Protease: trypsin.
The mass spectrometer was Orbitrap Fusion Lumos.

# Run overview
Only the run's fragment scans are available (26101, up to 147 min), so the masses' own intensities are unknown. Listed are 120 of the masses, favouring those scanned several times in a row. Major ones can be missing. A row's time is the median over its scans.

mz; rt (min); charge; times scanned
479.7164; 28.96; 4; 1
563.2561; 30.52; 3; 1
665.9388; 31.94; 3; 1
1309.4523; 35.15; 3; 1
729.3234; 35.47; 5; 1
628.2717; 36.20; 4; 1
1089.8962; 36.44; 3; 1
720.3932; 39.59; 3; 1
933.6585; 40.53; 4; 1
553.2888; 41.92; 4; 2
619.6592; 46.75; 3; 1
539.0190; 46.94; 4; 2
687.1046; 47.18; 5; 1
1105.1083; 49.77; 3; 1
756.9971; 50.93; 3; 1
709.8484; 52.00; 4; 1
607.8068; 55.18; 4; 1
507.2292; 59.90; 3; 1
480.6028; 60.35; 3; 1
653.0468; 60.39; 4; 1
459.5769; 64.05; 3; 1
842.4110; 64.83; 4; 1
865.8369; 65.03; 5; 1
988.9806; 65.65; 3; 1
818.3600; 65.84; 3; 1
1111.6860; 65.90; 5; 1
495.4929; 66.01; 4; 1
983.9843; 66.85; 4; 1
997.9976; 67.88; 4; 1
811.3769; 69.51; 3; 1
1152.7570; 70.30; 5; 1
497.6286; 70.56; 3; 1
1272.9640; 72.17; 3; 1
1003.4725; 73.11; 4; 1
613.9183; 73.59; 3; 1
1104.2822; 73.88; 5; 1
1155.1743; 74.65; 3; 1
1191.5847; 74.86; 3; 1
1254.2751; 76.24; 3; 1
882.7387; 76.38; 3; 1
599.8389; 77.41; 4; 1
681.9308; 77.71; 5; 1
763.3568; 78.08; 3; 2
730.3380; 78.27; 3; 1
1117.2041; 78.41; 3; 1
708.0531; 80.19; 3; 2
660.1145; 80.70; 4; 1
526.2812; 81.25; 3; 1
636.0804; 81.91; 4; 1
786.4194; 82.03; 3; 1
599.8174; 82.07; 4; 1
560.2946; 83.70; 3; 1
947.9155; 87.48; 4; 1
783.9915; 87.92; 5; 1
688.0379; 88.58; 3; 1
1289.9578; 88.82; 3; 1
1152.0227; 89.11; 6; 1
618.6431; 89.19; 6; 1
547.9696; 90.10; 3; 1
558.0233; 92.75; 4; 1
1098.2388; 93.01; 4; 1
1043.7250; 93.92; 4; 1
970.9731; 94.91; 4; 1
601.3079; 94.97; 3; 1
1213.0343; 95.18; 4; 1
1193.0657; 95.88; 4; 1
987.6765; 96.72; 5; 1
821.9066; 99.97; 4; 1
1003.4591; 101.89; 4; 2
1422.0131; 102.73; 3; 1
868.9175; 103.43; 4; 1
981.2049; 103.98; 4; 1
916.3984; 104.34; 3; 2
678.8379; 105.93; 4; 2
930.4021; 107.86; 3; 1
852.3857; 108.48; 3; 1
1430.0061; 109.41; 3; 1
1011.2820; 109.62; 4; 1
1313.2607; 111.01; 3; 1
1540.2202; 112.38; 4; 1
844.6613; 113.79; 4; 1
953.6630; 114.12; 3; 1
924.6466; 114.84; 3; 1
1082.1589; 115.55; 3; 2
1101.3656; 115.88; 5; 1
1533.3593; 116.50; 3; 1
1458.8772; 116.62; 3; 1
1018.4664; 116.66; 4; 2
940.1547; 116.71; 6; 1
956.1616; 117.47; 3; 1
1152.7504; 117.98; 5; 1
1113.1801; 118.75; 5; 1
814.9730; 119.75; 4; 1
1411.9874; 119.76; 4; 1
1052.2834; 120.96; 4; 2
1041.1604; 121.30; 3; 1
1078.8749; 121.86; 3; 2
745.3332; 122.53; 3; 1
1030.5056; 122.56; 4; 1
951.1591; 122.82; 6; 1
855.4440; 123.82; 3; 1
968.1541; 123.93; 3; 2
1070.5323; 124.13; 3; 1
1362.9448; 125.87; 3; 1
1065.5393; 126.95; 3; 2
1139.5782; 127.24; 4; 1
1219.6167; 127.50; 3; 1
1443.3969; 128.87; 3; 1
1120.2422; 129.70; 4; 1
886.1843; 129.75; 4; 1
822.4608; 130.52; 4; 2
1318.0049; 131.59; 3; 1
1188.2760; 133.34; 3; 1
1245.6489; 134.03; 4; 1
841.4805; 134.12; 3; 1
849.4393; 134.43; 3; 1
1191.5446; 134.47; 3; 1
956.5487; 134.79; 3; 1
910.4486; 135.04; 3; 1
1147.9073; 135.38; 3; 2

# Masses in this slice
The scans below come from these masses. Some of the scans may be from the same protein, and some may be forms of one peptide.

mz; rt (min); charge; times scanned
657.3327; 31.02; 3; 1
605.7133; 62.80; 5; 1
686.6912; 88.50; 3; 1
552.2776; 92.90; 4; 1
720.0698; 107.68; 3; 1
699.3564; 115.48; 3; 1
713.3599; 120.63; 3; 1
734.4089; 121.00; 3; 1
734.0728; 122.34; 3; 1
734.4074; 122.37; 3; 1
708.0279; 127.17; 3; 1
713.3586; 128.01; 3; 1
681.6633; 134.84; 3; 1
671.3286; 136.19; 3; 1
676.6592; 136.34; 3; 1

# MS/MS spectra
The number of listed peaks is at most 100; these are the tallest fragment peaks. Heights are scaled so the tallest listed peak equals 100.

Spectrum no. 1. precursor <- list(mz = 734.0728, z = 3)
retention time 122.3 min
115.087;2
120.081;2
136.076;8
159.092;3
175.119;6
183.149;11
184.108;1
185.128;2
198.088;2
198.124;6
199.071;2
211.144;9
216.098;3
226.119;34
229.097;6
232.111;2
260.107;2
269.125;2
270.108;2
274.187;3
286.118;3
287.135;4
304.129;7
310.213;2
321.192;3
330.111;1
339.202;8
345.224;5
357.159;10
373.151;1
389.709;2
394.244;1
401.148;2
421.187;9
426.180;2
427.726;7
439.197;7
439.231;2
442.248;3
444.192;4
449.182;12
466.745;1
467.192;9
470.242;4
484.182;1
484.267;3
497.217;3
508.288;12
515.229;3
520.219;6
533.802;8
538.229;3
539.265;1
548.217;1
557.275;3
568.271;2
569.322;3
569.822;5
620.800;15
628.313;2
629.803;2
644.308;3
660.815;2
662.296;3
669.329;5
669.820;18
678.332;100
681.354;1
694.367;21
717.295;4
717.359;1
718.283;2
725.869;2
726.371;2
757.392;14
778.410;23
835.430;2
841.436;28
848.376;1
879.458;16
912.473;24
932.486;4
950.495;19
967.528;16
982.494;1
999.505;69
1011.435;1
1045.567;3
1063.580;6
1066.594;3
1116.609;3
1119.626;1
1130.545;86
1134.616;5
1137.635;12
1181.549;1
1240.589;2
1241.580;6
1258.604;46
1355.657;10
Fragment assignments: 175.119 (y1 +R); 439.231 (y3 +YT); 568.271 (y4 +E); 681.354 (y5 +I); 778.410 (y6 +P); 389.709 (y6++); 879.458 (y7 +T); 950.495 (y8 +A); 1063.580 (y9 +I); 1134.616 (y10 +A); 644.308 (b5); 757.392 (b6 +L); 427.726 (b7++ +P); 967.528 (b8 +L); 484.267 (b8++); 1066.594 (b9 +V); 533.802 (b9++); 1137.635 (b10 +A); 569.322 (b10++); 932.486 (y8-H2O); 466.745 (y8-H2O++); 1045.567 (y9-H2O); 1116.609 (y10-H2O); 1119.626 (b10-H2O); 136.076 (Imm-Y)
Likeliest peptide: K(+42.01)C(+57.02)DVVLPLVAIATPIEYTR, 0.85; or another sequence or form, 0.15

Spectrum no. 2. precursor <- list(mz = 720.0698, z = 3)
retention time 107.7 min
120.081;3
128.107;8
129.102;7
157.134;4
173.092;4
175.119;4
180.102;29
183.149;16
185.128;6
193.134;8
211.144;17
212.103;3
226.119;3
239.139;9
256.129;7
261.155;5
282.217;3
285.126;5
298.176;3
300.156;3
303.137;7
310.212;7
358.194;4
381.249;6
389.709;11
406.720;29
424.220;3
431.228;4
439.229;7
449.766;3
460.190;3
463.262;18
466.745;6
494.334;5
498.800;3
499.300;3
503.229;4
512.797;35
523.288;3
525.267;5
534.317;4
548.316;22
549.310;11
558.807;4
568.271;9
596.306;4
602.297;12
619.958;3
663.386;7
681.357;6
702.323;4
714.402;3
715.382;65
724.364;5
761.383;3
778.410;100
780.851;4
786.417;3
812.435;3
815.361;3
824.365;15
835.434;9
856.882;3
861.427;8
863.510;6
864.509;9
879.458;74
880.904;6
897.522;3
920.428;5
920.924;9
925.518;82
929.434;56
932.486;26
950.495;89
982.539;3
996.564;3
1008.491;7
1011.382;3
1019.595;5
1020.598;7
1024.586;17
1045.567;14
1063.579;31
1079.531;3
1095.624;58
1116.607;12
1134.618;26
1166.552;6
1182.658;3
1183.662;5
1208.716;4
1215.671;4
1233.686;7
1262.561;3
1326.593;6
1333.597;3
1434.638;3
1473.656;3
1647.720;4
Against scan 1, the neutral mass is about 42.01 Da lighter. Recurring here: that scan's y4, y5, y6, y6++, y7, y8, y9 and y10. Shifted by that mass, divided by the ion's charge: scan 1's b5 to 602.297, b6 to 715.382, b7++ to 406.720, b8 to 925.518, b8++ to 463.262.
Fragment assignments: 175.119 (y1 +R); 439.229 (y3 +YT); 568.271 (y4 +E); 681.357 (y5 +I); 778.410 (y6 +P); 389.709 (y6++); 879.458 (y7 +T); 950.495 (y8 +A); 1063.579 (y9 +I); 1134.618 (y10 +A); 1233.686 (y11 +V); 503.229 (b4); 602.297 (b5 +V); 715.382 (b6 +L); 358.194 (b6++); 812.435 (b7 +P); 406.720 (b7++); 925.518 (b8 +L); 463.262 (b8++); 1024.586 (b9 +V); 512.797 (b9++); 1095.624 (b10 +A); 548.316 (b10++); 1208.716 (b11 +I); 761.383 (y6-NH3); 431.228 (y7-H2O++); 932.486 (y8-H2O); 466.745 (y8-H2O++); 1045.567 (y9-H2O); 523.288 (y9-H2O++); 1116.607 (y10-H2O); 558.807 (y10-H2O++); 1215.671 (y11-H2O); 897.522 (a8); 157.134 (int. AI-CO); 173.092 (int. AT); 183.149 (int. LP-CO); 185.128 (int. AI); 211.144 (int. LP); 310.212 (int. VLP); 381.249 (int. PLVA); 494.334 (int. PLVAI)
Likeliest peptide: KC(+57.02)DVVLPLVAIATPIEYTR, 0.99

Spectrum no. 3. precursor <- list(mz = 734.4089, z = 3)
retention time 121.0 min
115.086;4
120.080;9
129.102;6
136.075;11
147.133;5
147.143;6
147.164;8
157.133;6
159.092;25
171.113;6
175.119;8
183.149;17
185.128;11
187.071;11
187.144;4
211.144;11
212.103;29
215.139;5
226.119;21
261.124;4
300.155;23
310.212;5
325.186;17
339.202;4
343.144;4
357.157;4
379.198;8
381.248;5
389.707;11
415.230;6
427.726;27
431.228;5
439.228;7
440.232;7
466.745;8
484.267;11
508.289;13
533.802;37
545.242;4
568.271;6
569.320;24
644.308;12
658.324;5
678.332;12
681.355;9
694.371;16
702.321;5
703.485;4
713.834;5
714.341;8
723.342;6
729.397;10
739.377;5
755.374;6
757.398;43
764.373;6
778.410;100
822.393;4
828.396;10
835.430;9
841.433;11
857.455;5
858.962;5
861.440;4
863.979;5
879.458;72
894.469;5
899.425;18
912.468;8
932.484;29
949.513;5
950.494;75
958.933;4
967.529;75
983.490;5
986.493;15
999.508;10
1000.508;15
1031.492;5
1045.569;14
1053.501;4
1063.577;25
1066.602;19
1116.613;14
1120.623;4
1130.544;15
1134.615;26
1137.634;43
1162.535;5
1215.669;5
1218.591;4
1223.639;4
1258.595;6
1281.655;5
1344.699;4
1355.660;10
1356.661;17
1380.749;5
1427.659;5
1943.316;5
Fragment assignments: 175.119 (y1 +R); 439.228 (y3 +YT); 568.271 (y4 +E); 681.355 (y5 +I); 778.410 (y6 +P); 389.707 (y6++); 879.458 (y7 +T); 440.232 (y7++); 950.494 (y8 +A); 1063.577 (y9 +I); 1134.615 (y10 +A); 171.113 (b1 +(+42.01)-K); 545.242 (b4 +C(+57.02)DV); 644.308 (b5 +V); 757.398 (b6 +L); 379.198 (b6++); 427.726 (b7++ +P); 967.529 (b8 +L); 484.267 (b8++); 1066.602 (b9 +V); 533.802 (b9++); 1137.634 (b10 +A); 569.320 (b10++); 861.440 (y7-H2O); 431.228 (y7-H2O++); 932.484 (y8-H2O); 466.745 (y8-H2O++); 1045.569 (y9-H2O); 1116.613 (y10-H2O); 1215.669 (y11-H2O); 739.377 (b6-H2O); 949.513 (b8-H2O); 729.397 (a6); 157.133 (int. AI-CO); 183.149 (int. LP-CO); 185.128 (int. AI); 211.144 (int. LP); 310.212 (int. VLP); 381.248 (int. PLVA); 136.075 (Imm-Y)
Likeliest peptide: (+42.01)-KC(+57.02)DVVLPLVAIATPIEYTR selected as M+1, 0.90; or K(+42.01)C(+57.02)DVVLPLVAIATPIEYTR selected as M+1, 0.10
Positional isomers that this scan does not fully resolve.

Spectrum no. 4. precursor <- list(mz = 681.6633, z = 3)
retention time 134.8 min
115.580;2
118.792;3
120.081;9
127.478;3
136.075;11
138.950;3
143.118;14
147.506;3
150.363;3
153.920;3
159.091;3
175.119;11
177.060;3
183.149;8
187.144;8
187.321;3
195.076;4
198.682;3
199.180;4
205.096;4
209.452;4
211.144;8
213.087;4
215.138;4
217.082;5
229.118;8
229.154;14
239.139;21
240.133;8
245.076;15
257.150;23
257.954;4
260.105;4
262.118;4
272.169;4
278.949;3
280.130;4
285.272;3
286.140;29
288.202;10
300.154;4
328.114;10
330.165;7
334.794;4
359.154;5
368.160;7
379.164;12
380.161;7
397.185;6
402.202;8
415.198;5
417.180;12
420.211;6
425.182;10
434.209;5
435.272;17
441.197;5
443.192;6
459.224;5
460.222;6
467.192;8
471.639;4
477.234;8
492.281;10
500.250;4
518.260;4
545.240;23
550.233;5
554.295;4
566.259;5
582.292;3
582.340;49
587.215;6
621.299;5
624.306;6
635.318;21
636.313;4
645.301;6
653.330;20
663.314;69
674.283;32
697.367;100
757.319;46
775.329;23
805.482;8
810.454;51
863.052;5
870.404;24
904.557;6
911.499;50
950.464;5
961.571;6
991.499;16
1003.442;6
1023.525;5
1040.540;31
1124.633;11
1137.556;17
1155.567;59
Fragment assignments: 175.119 (y1 +R); 288.202 (y2 +L); 435.272 (y3 +F); 582.340 (y4 +F); 697.367 (y5 +D); 810.454 (y6 +L); 911.499 (y7 +T); 1040.540 (y8 +E); 1155.567 (y9 +D); 286.140 (b2 +(+57.02)-ID); 417.180 (b3 +M); 545.240 (b4 +Q); 674.283 (b5 +E); 775.329 (b6 +T); 1003.442 (b8 +ID); 1137.556 (y9-H2O); 757.319 (b6-H2O); 870.404 (b7-H2O); 143.118 (a1); 187.144 (int. TI-CO); 215.138 (int. TI); 217.082 (int. DE-CO); 229.118 (int. ID); 245.076 (int. DE); 260.105 (int. MQ); 330.165 (int. TID); 359.154 (int. QET); 477.234 (int. TLDF); 120.081 (Imm-F)
Likeliest peptide: (+57.02)-IDMQETIDETLDFFLR, 0.65; or ID(+57.02)MQETIDETLDFFLR, 0.05; or another sequence or form, 0.30
Positional isomers that this scan does not fully resolve.

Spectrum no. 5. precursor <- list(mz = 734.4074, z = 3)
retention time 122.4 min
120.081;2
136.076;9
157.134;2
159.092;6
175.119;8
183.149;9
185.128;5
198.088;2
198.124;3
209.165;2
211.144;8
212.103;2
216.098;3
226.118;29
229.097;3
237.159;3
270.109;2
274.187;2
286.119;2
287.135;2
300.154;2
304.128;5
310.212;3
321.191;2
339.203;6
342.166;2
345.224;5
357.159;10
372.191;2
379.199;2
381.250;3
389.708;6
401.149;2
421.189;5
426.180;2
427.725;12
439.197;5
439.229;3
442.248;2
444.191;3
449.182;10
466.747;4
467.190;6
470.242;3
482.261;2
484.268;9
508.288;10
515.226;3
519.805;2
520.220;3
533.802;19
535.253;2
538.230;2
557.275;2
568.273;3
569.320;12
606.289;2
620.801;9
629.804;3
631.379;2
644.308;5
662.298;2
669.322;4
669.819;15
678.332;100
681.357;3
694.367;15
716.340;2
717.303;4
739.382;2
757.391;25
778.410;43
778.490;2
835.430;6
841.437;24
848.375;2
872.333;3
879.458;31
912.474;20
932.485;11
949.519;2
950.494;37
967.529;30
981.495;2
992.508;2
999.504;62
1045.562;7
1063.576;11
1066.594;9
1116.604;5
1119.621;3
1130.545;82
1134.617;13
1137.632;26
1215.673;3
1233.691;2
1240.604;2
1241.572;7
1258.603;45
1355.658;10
Fragment assignments: 175.119 (y1 +R); 439.229 (y3 +YT); 568.273 (y4 +E); 681.357 (y5 +I); 778.410 (y6 +P); 389.708 (y6++); 879.458 (y7 +T); 950.494 (y8 +A); 1063.576 (y9 +I); 1134.617 (y10 +A); 1233.691 (y11 +V); 644.308 (b5); 757.391 (b6 +L); 379.199 (b6++); 427.725 (b7++ +P); 967.529 (b8 +L); 484.268 (b8++); 1066.594 (b9 +V); 533.802 (b9++); 1137.632 (b10 +A); 569.320 (b10++); 932.485 (y8-H2O); 466.747 (y8-H2O++); 1045.562 (y9-H2O); 1116.604 (y10-H2O); 1215.673 (y11-H2O); 739.382 (b6-H2O); 949.519 (b8-H2O); 1119.621 (b10-H2O); 310.212 (int. VLP); 381.250 (int. PLVA); 136.076 (Imm-Y)
Likeliest peptide: K(+42.01)C(+57.02)DVVLPLVAIATPIEYTR selected as M+1, 0.90; or (+42.01)-KC(+57.02)DVVLPLVAIATPIEYTR selected as M+1, 0.10
Positional isomers that this scan does not fully resolve.

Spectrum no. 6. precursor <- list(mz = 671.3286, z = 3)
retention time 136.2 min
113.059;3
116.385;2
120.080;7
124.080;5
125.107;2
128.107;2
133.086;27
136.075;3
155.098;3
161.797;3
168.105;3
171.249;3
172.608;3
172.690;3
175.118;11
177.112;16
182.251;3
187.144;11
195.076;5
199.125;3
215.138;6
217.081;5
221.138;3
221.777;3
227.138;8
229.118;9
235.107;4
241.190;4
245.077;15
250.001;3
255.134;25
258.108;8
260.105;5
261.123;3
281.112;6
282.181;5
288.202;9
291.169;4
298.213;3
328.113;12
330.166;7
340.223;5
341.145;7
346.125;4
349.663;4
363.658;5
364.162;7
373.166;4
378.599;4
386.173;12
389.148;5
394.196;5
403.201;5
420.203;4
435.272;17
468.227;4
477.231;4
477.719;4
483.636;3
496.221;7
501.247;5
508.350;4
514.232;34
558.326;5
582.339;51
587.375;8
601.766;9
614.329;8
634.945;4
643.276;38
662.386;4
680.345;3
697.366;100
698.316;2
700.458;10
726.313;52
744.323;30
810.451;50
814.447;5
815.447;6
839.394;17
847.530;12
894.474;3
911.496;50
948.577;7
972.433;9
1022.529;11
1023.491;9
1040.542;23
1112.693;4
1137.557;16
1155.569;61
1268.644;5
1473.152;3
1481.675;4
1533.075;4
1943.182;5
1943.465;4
Fragment assignments: 175.118 (y1 +R); 288.202 (y2 +L); 435.272 (y3 +F); 582.339 (y4 +F); 697.366 (y5 +D); 810.451 (y6 +L); 911.496 (y7 +T); 1040.542 (y8 +E); 1155.569 (y9 +D); 1268.644 (y10 +I); 255.134 (b2 +(+26.02)-ID); 386.173 (b3 +M); 514.232 (b4 +Q); 643.276 (b5 +E); 744.323 (b6 +T); 972.433 (b8 +ID); 680.345 (y5-NH3); 894.474 (y7-NH3); 1022.529 (y8-H2O); 1137.557 (y9-H2O); 496.221 (b4-H2O); 726.313 (b6-H2O); 839.394 (b7-H2O); 227.138 (a2); 187.144 (int. TI-CO); 215.138 (int. TI); 217.081 (int. DE-CO); 229.118 (int. ID); 245.077 (int. DE); 258.108 (int. QE); 260.105 (int. MQ); 328.113 (int. DET-H2O); 330.166 (int. TID); 346.125 (int. DET); 389.148 (int. MQE); 477.231 (int. TLDF); 120.080 (Imm-F)
Likeliest peptide: (+26.02)-IDMQETIDETLDFFLR, 0.90

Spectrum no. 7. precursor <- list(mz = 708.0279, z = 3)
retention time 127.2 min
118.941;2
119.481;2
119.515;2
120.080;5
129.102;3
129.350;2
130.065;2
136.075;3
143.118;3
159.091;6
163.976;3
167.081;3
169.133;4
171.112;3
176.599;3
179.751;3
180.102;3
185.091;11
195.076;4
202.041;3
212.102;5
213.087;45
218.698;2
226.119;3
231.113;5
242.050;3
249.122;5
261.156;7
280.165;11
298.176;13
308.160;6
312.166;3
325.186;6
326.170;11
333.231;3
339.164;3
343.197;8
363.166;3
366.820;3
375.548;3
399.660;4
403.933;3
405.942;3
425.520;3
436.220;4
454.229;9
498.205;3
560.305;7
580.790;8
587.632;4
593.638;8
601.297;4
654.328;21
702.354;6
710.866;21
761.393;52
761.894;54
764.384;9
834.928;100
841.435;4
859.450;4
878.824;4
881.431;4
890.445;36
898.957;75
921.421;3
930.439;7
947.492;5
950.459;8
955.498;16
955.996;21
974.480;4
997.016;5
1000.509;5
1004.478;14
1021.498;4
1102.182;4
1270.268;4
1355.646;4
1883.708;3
Fragment assignments: 1004.478 (y8); 580.790 (y9++ +R); 654.328 (y10++ +F); 710.866 (y11++ +L); 761.393 (y12++ +T); 834.928 (y13++ +F); 898.957 (y14++ +Q); 955.498 (y15++ +L); 213.087 (b2 +(+26.02)-EG); 326.170 (b3 +L); 454.229 (b4 +Q); 601.297 (b5 +F); 702.354 (b6 +T); 974.480 (b16++); 312.166 (y3-NH3); 890.445 (y14-NH3++); 195.076 (b2-H2O); 308.160 (b3-H2O); 436.220 (b4-H2O); 185.091 (a2); 298.176 (a3); 143.118 (int. GL-CO); 171.112 (int. GL); 231.113 (int. FT-H2O); 249.122 (int. FT); 120.080 (Imm-F); 159.091 (Imm-W); 761.894 (y12++ iso1); 955.996 (y15++ iso1)
Likeliest peptide: (+26.02)-EGLQFTLFRPFNWMGPR, 0.40; or another sequence or form, 0.60

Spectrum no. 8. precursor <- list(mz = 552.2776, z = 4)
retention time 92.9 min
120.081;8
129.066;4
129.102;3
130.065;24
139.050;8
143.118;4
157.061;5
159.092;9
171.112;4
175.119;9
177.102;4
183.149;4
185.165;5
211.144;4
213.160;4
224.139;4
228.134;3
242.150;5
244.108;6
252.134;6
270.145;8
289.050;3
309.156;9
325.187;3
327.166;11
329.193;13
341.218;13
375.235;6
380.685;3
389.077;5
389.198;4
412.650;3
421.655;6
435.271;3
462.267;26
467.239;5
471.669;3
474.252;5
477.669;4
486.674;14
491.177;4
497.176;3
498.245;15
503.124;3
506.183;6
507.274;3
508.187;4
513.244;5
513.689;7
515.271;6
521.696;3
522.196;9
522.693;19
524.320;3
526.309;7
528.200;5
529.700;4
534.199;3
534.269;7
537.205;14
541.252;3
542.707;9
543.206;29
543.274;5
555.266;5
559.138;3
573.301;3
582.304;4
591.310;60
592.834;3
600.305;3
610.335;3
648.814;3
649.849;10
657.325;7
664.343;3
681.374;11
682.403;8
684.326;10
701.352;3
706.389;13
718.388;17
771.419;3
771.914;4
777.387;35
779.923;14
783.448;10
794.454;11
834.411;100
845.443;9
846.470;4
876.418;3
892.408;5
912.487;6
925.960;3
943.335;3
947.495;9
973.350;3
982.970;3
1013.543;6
Fragment assignments: 175.119 (y1 +R); 435.271 (y3 +FI); 718.388 (y6 +PAD); 649.849 (y11++); 706.389 (y12++ +L); 779.923 (y13++ +F); 845.443 (y14++ +M); 982.970 (y16++ +DC(+57.02)); 171.112 (b2 +LG); 242.150 (b3 +A); 224.139 (b3-H2O); 143.118 (a2); 120.081 (Imm-F)
Likeliest peptide: LGADC(+57.02)MFLDISHKPADFIR, 0.90

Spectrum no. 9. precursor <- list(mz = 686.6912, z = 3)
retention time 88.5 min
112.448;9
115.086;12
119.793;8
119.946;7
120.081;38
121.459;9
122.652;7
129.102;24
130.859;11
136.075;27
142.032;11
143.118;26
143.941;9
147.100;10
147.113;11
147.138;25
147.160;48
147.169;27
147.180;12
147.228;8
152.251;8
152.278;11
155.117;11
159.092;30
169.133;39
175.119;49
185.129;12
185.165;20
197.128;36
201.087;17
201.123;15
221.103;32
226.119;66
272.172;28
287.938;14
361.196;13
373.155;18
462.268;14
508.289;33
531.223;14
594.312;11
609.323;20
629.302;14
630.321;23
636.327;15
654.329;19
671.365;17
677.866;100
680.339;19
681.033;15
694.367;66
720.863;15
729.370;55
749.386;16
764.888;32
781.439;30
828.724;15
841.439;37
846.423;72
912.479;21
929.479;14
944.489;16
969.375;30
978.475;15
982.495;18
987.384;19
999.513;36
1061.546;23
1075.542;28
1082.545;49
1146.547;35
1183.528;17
Fragment assignments: 175.119 (y1 +R); 781.439 (y6); 729.370 (y12++); 764.888 (y13++ +A); 846.423 (y14++ +Y); 944.489 (y16++ +PV); 720.863 (y12-NH3++); 630.321 (b12-H2O++); 143.118 (a2); 136.075 (Imm-Y); 159.092 (Imm-W)
Likeliest peptide: GIPVYAPDNVNHPLWVE(-18.01)R, 0.35; or another sequence or form, 0.65

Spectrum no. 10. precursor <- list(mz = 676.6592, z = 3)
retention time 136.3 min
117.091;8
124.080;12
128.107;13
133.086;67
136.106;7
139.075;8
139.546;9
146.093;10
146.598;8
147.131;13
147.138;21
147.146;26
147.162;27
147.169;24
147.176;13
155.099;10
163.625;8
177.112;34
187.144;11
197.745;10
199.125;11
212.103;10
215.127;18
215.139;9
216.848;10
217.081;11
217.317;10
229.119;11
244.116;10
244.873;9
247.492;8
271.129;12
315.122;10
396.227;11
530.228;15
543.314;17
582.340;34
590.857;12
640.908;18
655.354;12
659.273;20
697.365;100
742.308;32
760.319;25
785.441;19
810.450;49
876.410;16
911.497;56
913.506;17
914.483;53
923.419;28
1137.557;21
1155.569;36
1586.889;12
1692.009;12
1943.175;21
Against scan 6, the neutral mass is about 15.99 Da heavier. Recurring here: that scan's y4, y5, y6, y7 and y9. Shifted by that mass: scan 6's b2 to 271.129, b4 to 530.228, b5 to 659.273, b6 to 760.319.
Fragment assignments: 582.340 (y4); 697.365 (y5 +D); 810.450 (y6 +L); 911.497 (y7 +T); 1155.569 (y9 +DE); 271.129 (b2 +(+42.01)-ID); 530.228 (b4 +MQ); 659.273 (b5 +E); 760.319 (b6 +T); 1137.557 (y9-H2O); 742.308 (b6-H2O); 128.107 (a1)
Likeliest peptide: (+42.01)-IDMQETIDETLDFFLR, 0.85; or another sequence or form, 0.15

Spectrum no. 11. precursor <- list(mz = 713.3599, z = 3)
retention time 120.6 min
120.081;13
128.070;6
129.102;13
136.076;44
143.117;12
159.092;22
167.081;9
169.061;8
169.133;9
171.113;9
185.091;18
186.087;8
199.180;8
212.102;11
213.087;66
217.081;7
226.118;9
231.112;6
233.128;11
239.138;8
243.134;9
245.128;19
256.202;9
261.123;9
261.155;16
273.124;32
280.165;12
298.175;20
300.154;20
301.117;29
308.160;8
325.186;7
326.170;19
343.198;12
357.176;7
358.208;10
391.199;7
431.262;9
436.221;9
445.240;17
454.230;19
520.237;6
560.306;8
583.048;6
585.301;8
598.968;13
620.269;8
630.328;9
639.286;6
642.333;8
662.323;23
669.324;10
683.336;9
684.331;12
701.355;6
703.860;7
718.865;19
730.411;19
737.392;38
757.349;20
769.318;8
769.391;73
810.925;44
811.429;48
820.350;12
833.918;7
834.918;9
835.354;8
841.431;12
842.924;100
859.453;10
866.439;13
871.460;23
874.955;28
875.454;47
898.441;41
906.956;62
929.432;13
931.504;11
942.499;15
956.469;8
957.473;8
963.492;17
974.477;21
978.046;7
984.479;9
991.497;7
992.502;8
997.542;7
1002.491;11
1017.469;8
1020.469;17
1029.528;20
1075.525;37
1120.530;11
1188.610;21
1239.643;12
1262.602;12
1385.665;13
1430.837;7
Fragment assignments: 1020.469 (y8); 662.323 (y10++ +FR); 718.865 (y11++ +L); 769.391 (y12++ +T); 842.924 (y13++ +F); 906.956 (y14++ +Q); 963.492 (y15++ +L); 213.087 (b2 +(+26.02)-EG); 326.170 (b3 +L); 454.230 (b4 +Q); 956.469 (y8-CH4SO); 630.328 (y10-CH4SO++); 737.392 (y12-CH4SO++); 810.925 (y13-CH4SO++); 833.918 (y13-H2O++); 874.955 (y14-CH4SO++); 898.441 (y14-NH3++); 308.160 (b3-H2O); 436.221 (b4-H2O); 684.331 (b6-H2O); 128.070 (a1); 185.091 (a2); 298.175 (a3); 120.081 (Imm-F); 159.092 (Imm-W); 811.429 (y13-CH4SO++ iso1); 875.454 (y14-CH4SO++ iso1); 957.473 (y8-CH4SO iso1)
Likeliest peptide: (+26.02)-EGLQFTLFRPFNWM(+15.99)GPR, 0.40; or another sequence or form, 0.60

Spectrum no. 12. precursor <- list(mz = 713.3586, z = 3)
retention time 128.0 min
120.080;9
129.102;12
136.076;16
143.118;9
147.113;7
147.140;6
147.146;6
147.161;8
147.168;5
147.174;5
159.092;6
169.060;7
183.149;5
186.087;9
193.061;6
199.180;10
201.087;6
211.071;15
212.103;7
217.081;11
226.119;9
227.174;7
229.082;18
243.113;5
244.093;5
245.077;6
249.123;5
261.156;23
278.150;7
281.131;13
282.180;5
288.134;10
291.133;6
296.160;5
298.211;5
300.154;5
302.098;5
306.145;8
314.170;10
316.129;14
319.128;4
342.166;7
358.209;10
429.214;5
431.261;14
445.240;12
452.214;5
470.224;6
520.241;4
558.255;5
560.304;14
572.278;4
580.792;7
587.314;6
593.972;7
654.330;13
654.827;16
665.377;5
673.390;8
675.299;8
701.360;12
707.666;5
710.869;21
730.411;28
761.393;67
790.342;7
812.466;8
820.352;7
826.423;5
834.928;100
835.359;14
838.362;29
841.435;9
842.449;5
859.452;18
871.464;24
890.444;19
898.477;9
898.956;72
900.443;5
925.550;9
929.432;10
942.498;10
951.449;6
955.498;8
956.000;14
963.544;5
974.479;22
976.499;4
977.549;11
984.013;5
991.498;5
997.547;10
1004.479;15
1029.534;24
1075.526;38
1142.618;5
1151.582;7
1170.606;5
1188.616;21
Fragment assignments: 1004.479 (y8); 580.792 (y9++ +R); 654.330 (y10++ +F); 710.869 (y11++ +L); 761.393 (y12++ +T); 834.928 (y13++ +F); 898.956 (y14++ +Q); 955.498 (y15++ +L); 984.013 (y16++ +G); 229.082 (b2 +(+42.01)-EG); 342.166 (b3 +L); 470.224 (b4 +Q); 572.278 (y9-NH3++); 826.423 (y13-NH3++); 890.444 (y14-NH3++); 211.071 (b2-H2O); 452.214 (b4-H2O); 201.087 (a2); 314.170 (a3); 120.080 (Imm-F); 159.092 (Imm-W); 654.827 (y10++ iso1); 956.000 (y15++ iso1)
Likeliest peptide: (+42.01)-EGLQFTLFRPFNWMGPR, 0.80; or another sequence or form, 0.20

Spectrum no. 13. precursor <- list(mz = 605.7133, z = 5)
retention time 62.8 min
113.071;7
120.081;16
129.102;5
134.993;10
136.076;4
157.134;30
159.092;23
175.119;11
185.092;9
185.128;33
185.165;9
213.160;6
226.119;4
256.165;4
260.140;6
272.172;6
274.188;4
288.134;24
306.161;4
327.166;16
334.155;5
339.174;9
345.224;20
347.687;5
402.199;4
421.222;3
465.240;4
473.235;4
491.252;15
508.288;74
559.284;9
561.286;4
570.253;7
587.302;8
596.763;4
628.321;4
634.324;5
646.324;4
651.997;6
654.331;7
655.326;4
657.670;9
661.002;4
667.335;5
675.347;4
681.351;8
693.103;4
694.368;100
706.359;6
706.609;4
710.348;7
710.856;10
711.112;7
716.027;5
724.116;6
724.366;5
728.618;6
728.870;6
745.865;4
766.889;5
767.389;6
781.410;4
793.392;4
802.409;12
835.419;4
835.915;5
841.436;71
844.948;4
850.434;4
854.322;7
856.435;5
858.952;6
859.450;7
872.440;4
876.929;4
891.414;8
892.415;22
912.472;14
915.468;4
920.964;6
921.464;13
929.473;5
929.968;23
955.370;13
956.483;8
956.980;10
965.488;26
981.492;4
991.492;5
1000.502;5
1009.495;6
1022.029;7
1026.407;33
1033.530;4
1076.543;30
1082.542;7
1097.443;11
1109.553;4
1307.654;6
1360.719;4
Fragment assignments: none made
Likeliest peptide: none found

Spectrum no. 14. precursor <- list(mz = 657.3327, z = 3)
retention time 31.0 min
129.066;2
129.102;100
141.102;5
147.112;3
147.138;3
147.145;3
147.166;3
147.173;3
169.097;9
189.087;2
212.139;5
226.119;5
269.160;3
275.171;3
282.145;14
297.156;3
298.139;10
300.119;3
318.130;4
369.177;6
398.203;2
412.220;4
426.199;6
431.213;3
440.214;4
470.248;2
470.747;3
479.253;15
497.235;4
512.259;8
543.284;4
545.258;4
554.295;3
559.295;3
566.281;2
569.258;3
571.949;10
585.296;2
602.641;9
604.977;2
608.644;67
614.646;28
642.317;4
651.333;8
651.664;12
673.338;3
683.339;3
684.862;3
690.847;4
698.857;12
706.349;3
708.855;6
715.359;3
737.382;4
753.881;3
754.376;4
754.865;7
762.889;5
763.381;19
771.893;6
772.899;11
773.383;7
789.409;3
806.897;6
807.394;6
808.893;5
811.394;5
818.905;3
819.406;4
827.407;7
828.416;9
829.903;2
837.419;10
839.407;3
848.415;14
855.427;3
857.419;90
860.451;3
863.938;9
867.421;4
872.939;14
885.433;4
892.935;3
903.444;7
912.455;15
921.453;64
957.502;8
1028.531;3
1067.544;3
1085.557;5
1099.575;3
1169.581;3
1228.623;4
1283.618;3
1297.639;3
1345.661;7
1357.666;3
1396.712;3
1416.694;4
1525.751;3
Fragment assignments: none made
Likeliest peptide: unassigned

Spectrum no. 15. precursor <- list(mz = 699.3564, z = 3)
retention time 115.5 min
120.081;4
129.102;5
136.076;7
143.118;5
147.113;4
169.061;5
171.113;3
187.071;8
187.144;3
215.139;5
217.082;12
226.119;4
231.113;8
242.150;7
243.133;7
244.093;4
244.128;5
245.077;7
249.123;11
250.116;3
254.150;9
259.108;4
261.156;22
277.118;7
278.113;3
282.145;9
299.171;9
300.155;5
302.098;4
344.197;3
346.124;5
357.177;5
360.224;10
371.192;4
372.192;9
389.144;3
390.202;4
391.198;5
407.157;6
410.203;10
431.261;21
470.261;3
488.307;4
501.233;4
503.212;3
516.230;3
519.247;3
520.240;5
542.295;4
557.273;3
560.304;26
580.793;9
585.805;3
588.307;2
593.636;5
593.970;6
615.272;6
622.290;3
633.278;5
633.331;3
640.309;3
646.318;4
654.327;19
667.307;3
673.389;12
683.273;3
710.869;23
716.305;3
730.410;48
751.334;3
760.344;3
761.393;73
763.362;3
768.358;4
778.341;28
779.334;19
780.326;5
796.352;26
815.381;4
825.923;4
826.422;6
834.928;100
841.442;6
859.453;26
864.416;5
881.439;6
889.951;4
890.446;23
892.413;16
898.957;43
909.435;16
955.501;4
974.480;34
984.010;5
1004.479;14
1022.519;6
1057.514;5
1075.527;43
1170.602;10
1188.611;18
Fragment assignments: 646.318 (y5); 1004.479 (y8 +PFN); 580.793 (y9++ +R); 654.327 (y10++ +F); 710.869 (y11++ +L); 761.393 (y12++ +T); 834.928 (y13++ +F); 898.957 (y14++ +Q); 955.501 (y15++ +L); 984.010 (y16++ +G); 187.071 (b2 +EG); 300.155 (b3 +L); 825.923 (y13-H2O++); 826.422 (y13-NH3++); 889.951 (y14-H2O++); 890.446 (y14-NH3++); 169.061 (b2-H2O); 282.145 (b3-H2O); 410.203 (b4-H2O); 557.273 (b5-H2O); 299.171 (int. GLQ); 120.081 (Imm-F)
Likeliest peptide: EGLQFTLFRPFNWMGPR, 0.99

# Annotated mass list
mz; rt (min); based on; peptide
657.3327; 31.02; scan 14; not assigned
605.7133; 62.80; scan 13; not assigned
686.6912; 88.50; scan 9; GIPVYAPDNVNHPLWVE(-18.01)R (only a guess)
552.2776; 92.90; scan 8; LGADC(+57.02)MFLDISHKPADFIR
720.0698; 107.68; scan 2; KC(+57.02)DVVLPLVAIATPIEYTR
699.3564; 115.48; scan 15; EGLQFTLFRPFNWMGPR
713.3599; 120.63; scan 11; (+26.02)-EGLQFTLFRPFNWM(+15.99)GPR (only a guess)
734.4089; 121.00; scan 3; (+42.01)-KC(+57.02)DVVLPLVAIATPIEYTR selected as M+1 (site uncertain)
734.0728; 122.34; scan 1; K(+42.01)C(+57.02)DVVLPLVAIATPIEYTR
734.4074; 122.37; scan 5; K(+42.01)C(+57.02)DVVLPLVAIATPIEYTR selected as M+1 (site uncertain)
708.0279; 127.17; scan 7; (+26.02)-EGLQFTLFRPFNWMGPR (only a guess)
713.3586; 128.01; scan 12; (+42.01)-EGLQFTLFRPFNWMGPR (uncertain)
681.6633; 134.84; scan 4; (+57.02)-IDMQETIDETLDFFLR (uncertain)
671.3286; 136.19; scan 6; (+26.02)-IDMQETIDETLDFFLR
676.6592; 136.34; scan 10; (+42.01)-IDMQETIDETLDFFLR